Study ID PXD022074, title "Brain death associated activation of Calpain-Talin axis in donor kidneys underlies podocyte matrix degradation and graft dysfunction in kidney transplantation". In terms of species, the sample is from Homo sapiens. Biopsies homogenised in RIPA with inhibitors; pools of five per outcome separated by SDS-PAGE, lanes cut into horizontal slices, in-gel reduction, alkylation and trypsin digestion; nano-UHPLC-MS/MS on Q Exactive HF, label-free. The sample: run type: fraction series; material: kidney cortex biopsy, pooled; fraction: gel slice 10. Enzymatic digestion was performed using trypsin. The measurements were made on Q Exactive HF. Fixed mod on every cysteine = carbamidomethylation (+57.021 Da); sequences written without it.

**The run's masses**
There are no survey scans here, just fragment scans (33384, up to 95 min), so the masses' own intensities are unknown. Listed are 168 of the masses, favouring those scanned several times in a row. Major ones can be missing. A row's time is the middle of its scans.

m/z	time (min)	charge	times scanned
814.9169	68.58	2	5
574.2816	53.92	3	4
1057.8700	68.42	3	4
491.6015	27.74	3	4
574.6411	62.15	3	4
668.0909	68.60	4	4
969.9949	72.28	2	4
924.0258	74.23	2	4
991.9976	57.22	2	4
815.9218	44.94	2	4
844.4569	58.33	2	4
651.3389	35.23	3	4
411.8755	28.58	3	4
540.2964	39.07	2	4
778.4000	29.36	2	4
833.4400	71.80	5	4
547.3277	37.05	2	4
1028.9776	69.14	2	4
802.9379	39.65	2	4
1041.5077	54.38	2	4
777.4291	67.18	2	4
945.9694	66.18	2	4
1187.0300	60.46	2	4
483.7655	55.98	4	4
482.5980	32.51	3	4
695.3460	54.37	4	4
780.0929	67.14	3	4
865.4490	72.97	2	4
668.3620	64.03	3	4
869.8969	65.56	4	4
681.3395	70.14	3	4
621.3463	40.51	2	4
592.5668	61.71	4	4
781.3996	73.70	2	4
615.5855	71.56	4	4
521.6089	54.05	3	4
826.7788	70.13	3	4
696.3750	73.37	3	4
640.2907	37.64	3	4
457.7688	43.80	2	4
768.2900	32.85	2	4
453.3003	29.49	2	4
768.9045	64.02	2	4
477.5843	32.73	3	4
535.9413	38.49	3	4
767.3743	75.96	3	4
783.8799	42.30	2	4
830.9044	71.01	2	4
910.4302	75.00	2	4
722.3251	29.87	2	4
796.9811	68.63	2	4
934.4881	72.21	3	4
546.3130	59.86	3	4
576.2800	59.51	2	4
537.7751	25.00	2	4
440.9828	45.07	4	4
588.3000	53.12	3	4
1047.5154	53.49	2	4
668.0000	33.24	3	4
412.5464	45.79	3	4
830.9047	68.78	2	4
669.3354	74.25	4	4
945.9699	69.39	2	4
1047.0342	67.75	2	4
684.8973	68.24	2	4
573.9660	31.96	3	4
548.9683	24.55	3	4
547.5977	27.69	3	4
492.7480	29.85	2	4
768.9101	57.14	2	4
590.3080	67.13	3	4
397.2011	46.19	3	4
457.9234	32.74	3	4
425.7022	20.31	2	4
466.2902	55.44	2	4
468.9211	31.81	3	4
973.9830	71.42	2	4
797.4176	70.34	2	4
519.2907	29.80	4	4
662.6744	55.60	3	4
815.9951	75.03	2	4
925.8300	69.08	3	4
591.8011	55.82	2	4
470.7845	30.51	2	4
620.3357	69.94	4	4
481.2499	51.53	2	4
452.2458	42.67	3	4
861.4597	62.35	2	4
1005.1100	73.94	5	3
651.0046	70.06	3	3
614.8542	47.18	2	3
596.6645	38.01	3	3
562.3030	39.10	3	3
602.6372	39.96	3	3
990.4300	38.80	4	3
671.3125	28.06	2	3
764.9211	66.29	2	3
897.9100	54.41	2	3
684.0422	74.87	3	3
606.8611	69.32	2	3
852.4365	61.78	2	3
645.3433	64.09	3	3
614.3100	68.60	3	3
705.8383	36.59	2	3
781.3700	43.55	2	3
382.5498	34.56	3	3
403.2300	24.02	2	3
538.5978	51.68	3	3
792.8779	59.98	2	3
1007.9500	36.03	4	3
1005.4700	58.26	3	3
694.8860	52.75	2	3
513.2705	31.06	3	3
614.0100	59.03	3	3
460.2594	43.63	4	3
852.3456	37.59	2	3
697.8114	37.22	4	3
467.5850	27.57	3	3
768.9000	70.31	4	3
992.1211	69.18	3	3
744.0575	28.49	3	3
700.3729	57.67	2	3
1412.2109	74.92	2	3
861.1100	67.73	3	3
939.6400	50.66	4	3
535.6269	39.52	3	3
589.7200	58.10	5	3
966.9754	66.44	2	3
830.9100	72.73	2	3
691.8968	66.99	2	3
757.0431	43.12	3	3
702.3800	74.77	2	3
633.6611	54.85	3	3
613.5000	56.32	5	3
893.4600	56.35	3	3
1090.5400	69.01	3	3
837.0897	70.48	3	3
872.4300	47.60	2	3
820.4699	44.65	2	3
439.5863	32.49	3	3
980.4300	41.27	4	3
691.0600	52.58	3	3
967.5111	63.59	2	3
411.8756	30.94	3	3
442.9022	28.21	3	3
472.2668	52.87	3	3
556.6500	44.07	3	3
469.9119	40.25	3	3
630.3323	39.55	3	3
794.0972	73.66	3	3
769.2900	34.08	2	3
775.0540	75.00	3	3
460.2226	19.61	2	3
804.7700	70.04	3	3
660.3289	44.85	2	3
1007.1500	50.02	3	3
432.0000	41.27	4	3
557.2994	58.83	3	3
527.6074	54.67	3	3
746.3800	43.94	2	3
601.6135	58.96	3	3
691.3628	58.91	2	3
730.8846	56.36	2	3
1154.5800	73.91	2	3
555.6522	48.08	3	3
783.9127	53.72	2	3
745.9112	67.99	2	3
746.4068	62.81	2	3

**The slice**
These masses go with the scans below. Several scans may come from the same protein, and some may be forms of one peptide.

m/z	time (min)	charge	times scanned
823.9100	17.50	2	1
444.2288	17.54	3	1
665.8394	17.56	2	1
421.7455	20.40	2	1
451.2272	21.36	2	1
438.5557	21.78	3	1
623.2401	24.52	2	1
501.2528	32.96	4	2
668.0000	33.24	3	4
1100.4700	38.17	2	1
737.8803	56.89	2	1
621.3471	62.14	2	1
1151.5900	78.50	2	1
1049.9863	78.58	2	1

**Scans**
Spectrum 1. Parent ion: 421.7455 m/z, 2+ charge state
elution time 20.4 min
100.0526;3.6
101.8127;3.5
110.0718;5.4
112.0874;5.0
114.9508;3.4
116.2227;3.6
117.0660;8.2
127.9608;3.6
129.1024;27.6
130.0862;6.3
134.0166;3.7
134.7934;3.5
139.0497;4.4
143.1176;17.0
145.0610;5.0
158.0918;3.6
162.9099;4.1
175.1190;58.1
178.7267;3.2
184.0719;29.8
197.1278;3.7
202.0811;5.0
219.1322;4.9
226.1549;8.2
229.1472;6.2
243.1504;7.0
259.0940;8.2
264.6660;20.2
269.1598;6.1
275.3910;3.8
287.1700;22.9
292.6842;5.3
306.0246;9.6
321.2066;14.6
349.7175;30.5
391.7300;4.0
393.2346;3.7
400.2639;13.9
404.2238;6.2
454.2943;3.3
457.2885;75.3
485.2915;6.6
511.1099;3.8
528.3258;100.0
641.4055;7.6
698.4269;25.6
Fragment matches: y1 +R (175.1190), y3 +PK (400.2639), y4 +G (457.2885), y4++ (229.1472), y5 +A (528.3258), y5++ (264.6660), y6 +L (641.4055), y6++ (321.2066), y7 +G (698.4269), y7++ (349.7175), y8++ +S (393.2346), b2 +GS (145.0610), b3 +G (202.0811), y1-NH3 (158.0918), b3-H2O (184.0719), a2 (117.0660), int(PK) (226.1549), immonium R-NH3 (112.0874)
Assignment: GSGLAGPKR
Confidence: confident, 99%
Protein: Actin-binding protein WASF2 (WASF2, Q9Y6W5)

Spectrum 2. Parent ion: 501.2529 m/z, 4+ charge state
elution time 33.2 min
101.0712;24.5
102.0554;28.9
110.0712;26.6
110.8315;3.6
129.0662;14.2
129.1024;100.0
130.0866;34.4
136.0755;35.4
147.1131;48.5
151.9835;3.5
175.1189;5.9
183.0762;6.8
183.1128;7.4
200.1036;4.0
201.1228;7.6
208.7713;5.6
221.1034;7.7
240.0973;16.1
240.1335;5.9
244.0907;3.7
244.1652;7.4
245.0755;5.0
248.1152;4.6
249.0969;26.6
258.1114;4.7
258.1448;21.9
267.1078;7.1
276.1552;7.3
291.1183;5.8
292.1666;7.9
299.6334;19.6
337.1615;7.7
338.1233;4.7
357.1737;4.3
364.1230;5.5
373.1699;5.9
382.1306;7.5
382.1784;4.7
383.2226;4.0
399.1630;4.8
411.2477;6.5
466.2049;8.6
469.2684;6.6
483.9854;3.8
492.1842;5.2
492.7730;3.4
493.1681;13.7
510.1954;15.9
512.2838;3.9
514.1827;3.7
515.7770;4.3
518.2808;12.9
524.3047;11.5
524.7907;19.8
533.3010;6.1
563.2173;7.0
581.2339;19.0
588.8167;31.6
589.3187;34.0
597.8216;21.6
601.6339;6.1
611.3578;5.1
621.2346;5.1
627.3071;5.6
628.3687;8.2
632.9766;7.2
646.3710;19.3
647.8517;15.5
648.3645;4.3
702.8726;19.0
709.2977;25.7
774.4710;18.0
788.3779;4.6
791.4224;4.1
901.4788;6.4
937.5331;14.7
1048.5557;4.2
Fragment matches: y1 +K (147.1131), y2 +E (276.1552), y4 +EL (518.2808), y5 +K (646.3710), y6 +K (774.4710), y7 +Y (937.5331), y7++ (469.2684), y8++ +Q (533.3010), y9++ +E (597.8216), y14+++ (601.6339), b2 +AQ (200.1036), b3 +H (337.1615), b4 +E (466.2049), b5 +D (581.2339), b5++ (291.1183), b6 +Q (709.2977), y1-H2O (129.1024), y1-NH3 (130.0866), y2-H2O (258.1448), y5-H2O (628.3687), y8-NH3 (1048.5557), y8-NH3++ (524.7907), y9-H2O++ (588.8167), y11-NH3++ (702.8726), b2-NH3 (183.0762), b5-H2O (563.2173), int(DQ) (244.0907), int(ED) (245.0755), int(HE-H2O) (249.0969), int(HE) (267.1078), int(YK) (292.1666), int(QVE) (357.1737), int(QHED) (510.1954), immonium Q (101.0712), immonium E (102.0554), immonium H (110.0712), immonium Y (136.0755), y9-H2O++ isotope (589.3187)
Assignment: AQHEDQVEQYKKELEK
Confidence: confident, 99%
Protein: Prelamin-A/C (LMNA, P02545)

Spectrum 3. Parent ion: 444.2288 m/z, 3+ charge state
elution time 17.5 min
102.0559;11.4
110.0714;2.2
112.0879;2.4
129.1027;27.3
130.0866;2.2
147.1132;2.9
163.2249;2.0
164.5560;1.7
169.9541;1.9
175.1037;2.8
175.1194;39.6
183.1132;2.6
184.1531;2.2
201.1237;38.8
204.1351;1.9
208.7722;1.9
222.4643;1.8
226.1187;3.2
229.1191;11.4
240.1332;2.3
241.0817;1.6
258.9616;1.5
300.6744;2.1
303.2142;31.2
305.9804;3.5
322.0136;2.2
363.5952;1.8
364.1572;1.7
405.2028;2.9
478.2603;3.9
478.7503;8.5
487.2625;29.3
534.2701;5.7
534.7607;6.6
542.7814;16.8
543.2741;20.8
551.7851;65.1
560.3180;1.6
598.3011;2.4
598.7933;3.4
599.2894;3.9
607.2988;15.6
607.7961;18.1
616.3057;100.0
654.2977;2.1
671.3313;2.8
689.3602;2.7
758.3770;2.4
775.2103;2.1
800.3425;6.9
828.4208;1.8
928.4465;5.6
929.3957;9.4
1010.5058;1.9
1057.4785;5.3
Fragment matches: y1 +R (175.1194), y2 +K (303.2142), y4 +QE (560.3180), y5 +E (689.3602), y7++ +QR (487.2625), y8++ +E (551.7851), y9++ +E (616.3057), b2 +VE (229.1191), y7-H2O++ (478.2603), y7-NH3++ (478.7503), y8-H2O++ (542.7814), y8-NH3++ (543.2741), y9-H2O++ (607.2988), y9-NH3++ (607.7961), a2 (201.1237), immonium E (102.0559), immonium R-NH3 (112.0879)
Assignment: VEEQREQEKR
Confidence: confident, 99%
Protein: Actin-binding protein WASF2 (WASF2, Q9Y6W5)

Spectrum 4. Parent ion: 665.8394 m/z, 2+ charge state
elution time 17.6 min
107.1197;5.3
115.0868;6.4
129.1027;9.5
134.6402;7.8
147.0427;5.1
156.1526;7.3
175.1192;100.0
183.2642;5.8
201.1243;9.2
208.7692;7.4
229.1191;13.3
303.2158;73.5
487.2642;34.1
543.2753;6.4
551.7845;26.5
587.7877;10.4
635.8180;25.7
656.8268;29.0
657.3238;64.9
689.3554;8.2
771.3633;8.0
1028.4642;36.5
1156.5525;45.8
Same neutral mass as scan 3, at another charge and at about the same time. The peaks in common include that scan's b2, y1, y2, y5, y7++ and y8++.
Fragment matches: y1 +R (175.1192), y2 +K (303.2158), y5 +EQE (689.3554), y7++ +QR (487.2642), y8++ +E (551.7845), b2 +VE (229.1191), b6 (771.3633), b8 +QE (1028.4642), b9 +K (1156.5525), y8-NH3++ (543.2753), a2 (201.1243), p-H2O++ (656.8268), p-NH3++ (657.3238)
Assignment: VEEQREQEKR
Confidence: confident, 99%
Protein: Actin-binding protein WASF2 (WASF2, Q9Y6W5)

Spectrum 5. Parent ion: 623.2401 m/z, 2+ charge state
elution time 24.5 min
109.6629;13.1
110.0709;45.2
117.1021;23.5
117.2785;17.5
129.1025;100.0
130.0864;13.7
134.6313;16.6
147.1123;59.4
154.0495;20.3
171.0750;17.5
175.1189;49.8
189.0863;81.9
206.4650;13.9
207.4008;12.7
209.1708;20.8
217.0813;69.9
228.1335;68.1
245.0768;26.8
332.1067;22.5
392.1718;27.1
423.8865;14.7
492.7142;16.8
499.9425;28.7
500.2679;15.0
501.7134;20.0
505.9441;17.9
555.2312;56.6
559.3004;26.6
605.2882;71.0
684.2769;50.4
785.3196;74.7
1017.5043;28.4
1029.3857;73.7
Fragment matches: y1 +R (175.1189), y3 +GC (392.1718), y4 +Y (555.2312), y5 +E (684.2769), y6 +T (785.3196), y8 +DE (1029.3857), b2 +SE (217.0813), b3 +D (332.1067), a2 (189.0863), int(ED) (245.0768)
Assignment: SEDETEYGCR
Confidence: confident, 99%
Protein: Ceramide transfer protein (CERT1, Q9Y5P4)

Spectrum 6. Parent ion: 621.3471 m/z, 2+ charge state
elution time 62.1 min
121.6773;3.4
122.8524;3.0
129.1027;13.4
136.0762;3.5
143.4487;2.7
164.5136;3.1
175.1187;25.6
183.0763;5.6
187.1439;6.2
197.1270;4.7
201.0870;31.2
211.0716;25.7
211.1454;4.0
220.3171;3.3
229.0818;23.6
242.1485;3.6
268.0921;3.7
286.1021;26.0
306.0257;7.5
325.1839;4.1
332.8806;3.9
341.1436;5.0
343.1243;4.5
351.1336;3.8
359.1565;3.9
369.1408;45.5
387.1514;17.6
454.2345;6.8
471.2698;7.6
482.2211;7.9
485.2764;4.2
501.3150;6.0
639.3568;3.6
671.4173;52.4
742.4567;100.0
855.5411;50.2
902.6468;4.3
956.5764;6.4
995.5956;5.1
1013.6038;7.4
Fragment matches: -
Assignment: unidentified

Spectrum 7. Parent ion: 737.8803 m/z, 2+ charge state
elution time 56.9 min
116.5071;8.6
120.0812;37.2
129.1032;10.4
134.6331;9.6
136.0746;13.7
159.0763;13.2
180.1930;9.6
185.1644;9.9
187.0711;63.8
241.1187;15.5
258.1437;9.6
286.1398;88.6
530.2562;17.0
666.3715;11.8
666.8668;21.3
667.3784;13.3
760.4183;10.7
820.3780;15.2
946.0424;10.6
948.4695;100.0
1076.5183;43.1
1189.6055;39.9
Fragment matches: y5 (760.4183), y7 +GM (948.4695), y8 +Q (1076.5183), y9 +L (1189.6055), b2 +DA (187.0711), b3 +V (286.1398), y1-H2O (129.1032), y8-NH3++ (530.2562), a2 (159.0763), a3 (258.1437), immonium F (120.0812), immonium Y (136.0746)
Assignment: DAVLQGMFYFRK
Confidence: probable, 90%
Protein: Glutamate--cysteine ligase catalytic subunit (GCLC, P48506)

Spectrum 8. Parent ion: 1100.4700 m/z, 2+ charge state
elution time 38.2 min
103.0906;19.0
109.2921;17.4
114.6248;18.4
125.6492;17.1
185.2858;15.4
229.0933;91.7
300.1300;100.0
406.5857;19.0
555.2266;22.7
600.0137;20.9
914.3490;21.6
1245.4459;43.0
Fragment matches: y4 (555.2266), y7 +ETE (914.3490), y10 +SED (1245.4459), b2 +NN (229.0933), b3 +A (300.1300)
Assignment: NNALSYYKSEDETEYGCR selected as M+1
Confidence: probable, 90%
Protein: Ceramide transfer protein (CERT1, Q9Y5P4)

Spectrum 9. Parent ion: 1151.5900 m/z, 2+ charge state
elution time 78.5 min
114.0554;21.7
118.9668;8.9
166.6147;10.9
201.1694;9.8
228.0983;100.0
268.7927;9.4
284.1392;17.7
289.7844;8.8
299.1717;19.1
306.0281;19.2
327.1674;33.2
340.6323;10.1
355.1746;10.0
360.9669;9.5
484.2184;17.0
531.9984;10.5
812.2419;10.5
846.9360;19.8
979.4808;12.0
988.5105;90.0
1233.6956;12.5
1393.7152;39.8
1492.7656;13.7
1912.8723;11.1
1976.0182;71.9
Fragment matches: y11 (1233.6956), y12 +C (1393.7152), y15++ +AEV (846.9360), y17 +PW (1976.0182), y17++ (988.5105), b1 +[+42.0106]-A (114.0554), b2 +N (228.0983), b3 +V (327.1674), a3 (299.1717), int(PW) (284.1392), int(PWA) (355.1746), int(PWAE) (484.2184)
Assignment: [+42.0106]-ANVPWAEVCEKFQAALALSR
Confidence: probable, 90%
Protein: KIF-binding protein (KIFBP, Q96EK5)

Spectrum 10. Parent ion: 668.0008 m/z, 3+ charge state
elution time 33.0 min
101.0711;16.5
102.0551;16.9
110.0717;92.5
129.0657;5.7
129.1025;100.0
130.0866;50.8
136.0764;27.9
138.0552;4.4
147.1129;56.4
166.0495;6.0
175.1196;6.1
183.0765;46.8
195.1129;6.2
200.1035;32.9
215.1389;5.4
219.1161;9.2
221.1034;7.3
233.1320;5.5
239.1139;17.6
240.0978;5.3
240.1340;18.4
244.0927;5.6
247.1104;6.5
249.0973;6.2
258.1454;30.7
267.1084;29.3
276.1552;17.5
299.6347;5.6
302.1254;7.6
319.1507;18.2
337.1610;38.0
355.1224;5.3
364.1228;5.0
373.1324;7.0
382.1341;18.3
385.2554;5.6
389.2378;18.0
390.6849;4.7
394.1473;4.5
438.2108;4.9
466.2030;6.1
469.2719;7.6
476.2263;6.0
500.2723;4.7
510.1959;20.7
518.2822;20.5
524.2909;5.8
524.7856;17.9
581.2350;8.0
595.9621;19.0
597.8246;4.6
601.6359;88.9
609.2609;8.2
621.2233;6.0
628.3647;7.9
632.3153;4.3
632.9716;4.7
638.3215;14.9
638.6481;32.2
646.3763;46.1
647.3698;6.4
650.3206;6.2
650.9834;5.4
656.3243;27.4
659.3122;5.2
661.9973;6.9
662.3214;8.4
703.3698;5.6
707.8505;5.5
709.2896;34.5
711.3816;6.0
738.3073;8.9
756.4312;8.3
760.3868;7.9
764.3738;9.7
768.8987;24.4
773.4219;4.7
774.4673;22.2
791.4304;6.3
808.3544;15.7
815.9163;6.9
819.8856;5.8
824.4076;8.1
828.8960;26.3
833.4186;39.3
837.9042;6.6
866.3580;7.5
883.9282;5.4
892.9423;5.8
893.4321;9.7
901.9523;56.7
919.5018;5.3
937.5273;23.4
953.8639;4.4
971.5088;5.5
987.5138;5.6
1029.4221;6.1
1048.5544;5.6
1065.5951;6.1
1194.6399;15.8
Same neutral mass as scan 2, in a different charge state and at about the same time. Recurring here: that scan's y2, y4, y5, y6, y7, y7++, y9++ and y14+++.
Fragment matches: y1 +K (147.1129), y2 +E (276.1552), y3 +L (389.2378), y4 +E (518.2822), y5 +K (646.3763), y6 +K (774.4673), y7 +Y (937.5273), y7++ (469.2719), y8 +Q (1065.5951), y9 +E (1194.6399), y9++ (597.8246), y11++ +QV (711.3816), y12++ +D (768.8987), y13++ +E (833.4186), y14++ +H (901.9523), y14+++ (601.6359), b2 +AQ (200.1035), b3 +H (337.1610), b4 +E (466.2030), b5 +D (581.2350), b6 +Q (709.2896), b7 +V (808.3544), y1-H2O (129.1025), y1-NH3 (130.0866), y2-H2O (258.1454), y4-H2O (500.2723), y5-H2O (628.3647), y8-NH3 (1048.5544), y8-H2O++ (524.2909), y8-NH3++ (524.7856), y12-NH3++ (760.3868), y13-H2O++ (824.4076), y14-H2O++ (892.9423), y14-NH3++ (893.4321), b2-NH3 (183.0765), b3-H2O (319.1507), a4 (438.2108), p-H2O+++ (661.9973), p-NH3+++ (662.3214), int(HE-CO) (239.1139), int(DQ) (244.0927), int(HE-H2O) (249.0973), int(HE) (267.1084), int(EDQ-H2O) (355.1224), int(HED-H2O) (364.1228), int(EDQ) (373.1324), int(HED) (382.1341), int(QHED) (510.1959), immonium Q (101.0711), immonium E (102.0551), immonium H (110.0717), immonium Y (136.0764)
Assignment: AQHEDQVEQYKKELEK
Confidence: confident, 99%
Protein: Prelamin-A/C (LMNA, P02545)

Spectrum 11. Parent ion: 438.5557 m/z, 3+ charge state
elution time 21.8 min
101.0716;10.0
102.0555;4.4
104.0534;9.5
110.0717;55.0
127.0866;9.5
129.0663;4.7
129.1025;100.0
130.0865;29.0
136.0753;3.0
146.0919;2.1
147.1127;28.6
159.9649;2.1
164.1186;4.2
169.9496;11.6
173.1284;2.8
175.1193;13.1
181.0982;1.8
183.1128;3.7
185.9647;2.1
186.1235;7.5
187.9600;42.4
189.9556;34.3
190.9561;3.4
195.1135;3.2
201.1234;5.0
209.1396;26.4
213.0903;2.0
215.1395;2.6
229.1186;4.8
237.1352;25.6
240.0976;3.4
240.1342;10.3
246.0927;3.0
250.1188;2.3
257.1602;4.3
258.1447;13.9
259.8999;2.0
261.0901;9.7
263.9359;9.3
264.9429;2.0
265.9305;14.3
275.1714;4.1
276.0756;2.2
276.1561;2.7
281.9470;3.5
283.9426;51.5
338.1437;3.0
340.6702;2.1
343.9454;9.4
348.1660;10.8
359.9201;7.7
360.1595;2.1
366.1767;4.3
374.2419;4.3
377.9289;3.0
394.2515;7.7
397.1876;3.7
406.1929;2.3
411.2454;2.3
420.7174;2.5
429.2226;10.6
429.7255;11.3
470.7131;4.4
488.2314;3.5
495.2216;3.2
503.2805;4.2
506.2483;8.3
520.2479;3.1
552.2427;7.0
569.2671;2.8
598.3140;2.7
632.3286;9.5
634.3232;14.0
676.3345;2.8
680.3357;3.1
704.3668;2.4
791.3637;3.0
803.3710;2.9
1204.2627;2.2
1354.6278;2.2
Fragment matches: y1 +K (147.1127), y2 +Q (275.1714), y3 +V (374.2419), y4 +E (503.2805), y5 +M (634.3232), b2 +HV (237.1352), b3 +E (366.1767), b4 +E (495.2216), b5 +G (552.2427), b6 +K (680.3357), b6++ (340.6702), b7++ +M (406.1929), b8++ +E (470.7131), b9++ +V (520.2479), y1-H2O (129.1025), y1-NH3 (130.0865), y2-H2O (257.1602), y2-NH3 (258.1447), b3-H2O (348.1660), b7-H2O++ (397.1876), a2 (209.1396), int(MEV) (360.1595), immonium Q (101.0716), immonium E (102.0555), immonium M (104.0534), immonium H (110.0717)
Assignment: HVEEGKMEVQK
Confidence: confident, 99%
Protein: Isoform 2 of Sorting nexin-18 (SNX18, Q96RF0-2)

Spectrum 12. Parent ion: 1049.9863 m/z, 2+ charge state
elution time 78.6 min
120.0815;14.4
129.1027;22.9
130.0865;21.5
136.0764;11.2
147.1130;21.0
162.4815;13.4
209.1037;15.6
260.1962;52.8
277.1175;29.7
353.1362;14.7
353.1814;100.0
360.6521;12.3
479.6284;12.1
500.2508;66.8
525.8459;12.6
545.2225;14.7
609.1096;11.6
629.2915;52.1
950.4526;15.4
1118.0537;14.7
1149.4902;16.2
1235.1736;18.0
Fragment matches: y1 +K (147.1130), y2 +L (260.1962), y9 (1149.4902), b3 +[-17.0265]-QIQ (353.1814), b4 +F (500.2508), b5 +E (629.2915), y1-H2O (129.1027), y1-NH3 (130.0865), int(AH) (209.1037), int(FE) (277.1175), immonium F (120.0815), immonium Y (136.0764)
Assignment: [-17.0265]-QIQFEIAHAYYDMMDLK
Confidence: probable, 90%
Protein: KIF-binding protein (KIFBP, Q96EK5)

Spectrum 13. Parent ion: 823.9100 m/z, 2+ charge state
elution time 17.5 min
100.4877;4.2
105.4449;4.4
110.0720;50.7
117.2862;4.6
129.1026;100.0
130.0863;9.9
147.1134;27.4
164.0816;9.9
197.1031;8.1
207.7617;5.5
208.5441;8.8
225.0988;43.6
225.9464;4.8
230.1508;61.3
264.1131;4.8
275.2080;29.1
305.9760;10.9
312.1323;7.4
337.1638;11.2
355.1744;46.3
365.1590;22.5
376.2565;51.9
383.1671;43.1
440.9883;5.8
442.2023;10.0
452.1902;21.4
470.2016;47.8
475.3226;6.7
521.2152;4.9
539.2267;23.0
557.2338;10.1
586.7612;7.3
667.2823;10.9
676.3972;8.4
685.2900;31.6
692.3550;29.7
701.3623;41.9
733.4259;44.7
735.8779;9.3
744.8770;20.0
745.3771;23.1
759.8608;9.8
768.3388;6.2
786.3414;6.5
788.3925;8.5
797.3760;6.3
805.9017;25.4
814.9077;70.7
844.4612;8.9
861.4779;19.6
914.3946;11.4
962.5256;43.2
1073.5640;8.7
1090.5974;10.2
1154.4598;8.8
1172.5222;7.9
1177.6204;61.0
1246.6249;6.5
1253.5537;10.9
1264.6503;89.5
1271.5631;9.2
Fragment matches: y1 +K (147.1134), y2 +K (275.2080), y3 +T (376.2565), y4 +V (475.3226), y7 +GGS (676.3972), y8 +G (733.4259), y9 +Q (861.4779), y10 +T (962.5256), y11 +Q (1090.5974), y12 +S (1177.6204), y13 +S (1264.6503), y14++ +H (701.3623), y15++ +S (744.8770), y16++ +S (788.3925), b4 (383.1671), b5 +S (470.2016), b6 +S (557.2338), b7 +Q (685.2900), b8 +T (786.3414), b9 +Q (914.3946), b13++ (586.7612), b14 +V (1271.5631), y1-H2O (129.1026), y1-NH3 (130.0863), y9-NH3 (844.4612), y11-NH3 (1073.5640), y13-H2O (1246.6249), y14-H2O++ (692.3550), y15-H2O++ (735.8779), b4-H2O (365.1590), b5-H2O (452.1902), b6-H2O (539.2267), b7-H2O (667.2823), b8-H2O (768.3388), b14-H2O (1253.5537), a4 (355.1744), a5 (442.2023), p-H2O++ (814.9077), int(SH-CO) (197.1031), int(SH) (225.0988), int(TK) (230.1508), int(SSH) (312.1323), immonium H (110.0720), y15++ isotope (745.3771)
Assignment: ASSHSSQTQGGGSVTKK
Confidence: confident, 99%
Protein: Prelamin-A/C (LMNA, P02545)

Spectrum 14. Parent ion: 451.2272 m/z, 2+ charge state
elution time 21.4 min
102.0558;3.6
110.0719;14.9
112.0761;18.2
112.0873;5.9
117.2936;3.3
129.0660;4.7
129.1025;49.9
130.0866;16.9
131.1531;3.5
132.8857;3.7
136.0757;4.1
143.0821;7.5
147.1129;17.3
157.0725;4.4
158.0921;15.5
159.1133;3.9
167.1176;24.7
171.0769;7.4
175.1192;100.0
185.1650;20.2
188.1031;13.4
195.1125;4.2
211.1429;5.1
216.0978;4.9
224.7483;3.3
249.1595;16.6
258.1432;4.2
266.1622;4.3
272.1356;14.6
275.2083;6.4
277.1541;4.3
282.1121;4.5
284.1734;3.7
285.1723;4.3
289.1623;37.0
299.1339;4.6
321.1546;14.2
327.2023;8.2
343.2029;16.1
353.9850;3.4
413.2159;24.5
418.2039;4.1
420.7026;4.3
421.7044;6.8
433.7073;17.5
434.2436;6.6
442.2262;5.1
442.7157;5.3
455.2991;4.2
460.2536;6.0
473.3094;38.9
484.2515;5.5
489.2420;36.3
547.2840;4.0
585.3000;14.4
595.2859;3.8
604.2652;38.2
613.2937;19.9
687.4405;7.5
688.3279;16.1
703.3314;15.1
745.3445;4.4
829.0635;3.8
Fragment matches: y1 +R (175.1192), y2 +N (289.1623), y3 +E (418.2039), y4 +A (489.2420), y5 +D (604.2652), y6 +V (703.3314), b3 +[+42.0106]-RVD (413.2159), b4 +A (484.2515), b5 +E (613.2937), y1-NH3 (158.0921), y2-NH3 (272.1356), b5-H2O (595.2859), a5 (585.3000), p-H2O++ (442.2262), p-NH3++ (442.7157), immonium E (102.0558), immonium R-NH3 (112.0873)
Assignment: [+42.0106]-RVDAENR
Confidence: probable, 90%
Protein: Prelamin-A/C (LMNA, P02545)

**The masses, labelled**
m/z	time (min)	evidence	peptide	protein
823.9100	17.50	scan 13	ASSHSSQTQGGGSVTKK	LMNA
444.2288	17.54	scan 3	VEEQREQEKR	WASF2
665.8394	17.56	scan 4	VEEQREQEKR	WASF2
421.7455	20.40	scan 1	GSGLAGPKR	WASF2
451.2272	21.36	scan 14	[+42.0106]-RVDAENR	LMNA
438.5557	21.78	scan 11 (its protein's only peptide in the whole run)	HVEEGKMEVQK	SNX18 (rests on one peptide)
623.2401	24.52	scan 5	SEDETEYGCR	CERT1
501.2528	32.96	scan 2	AQHEDQVEQYKKELEK	LMNA
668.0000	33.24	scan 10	AQHEDQVEQYKKELEK	LMNA
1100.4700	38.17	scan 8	NNALSYYKSEDETEYGCR selected as M+1	CERT1
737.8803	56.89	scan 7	DAVLQGMFYFRK	GCLC
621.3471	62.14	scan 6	unassigned	-
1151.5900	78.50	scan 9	[+42.0106]-ANVPWAEVCEKFQAALALSR	KIFBP
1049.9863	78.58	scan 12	[-17.0265]-QIQFEIAHAYYDMMDLK	KIFBP

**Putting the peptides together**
- Scans 1, 3 and 4: 2 peptides of Actin-binding protein WASF2 (WASF2, Q9Y6W5). These scans cover residues 283-291 and 453-462 of its 498 residues.
- Scans 2, 10, 13 and 14: 3 peptides of Prelamin-A/C (LMNA, P02545). These scans cover residues 190-196, 250-265 and 402-418 of its 664 residues.
- Scans 5 and 8: 2 peptides of Ceramide transfer protein (CERT1, Q9Y5P4). These scans cover residues 49-66 of its 624 residues.
- Scans 9 and 12: 2 peptides of KIF-binding protein (KIFBP, Q96EK5). These scans cover residues 2-21 and 472-488 of its 621 residues.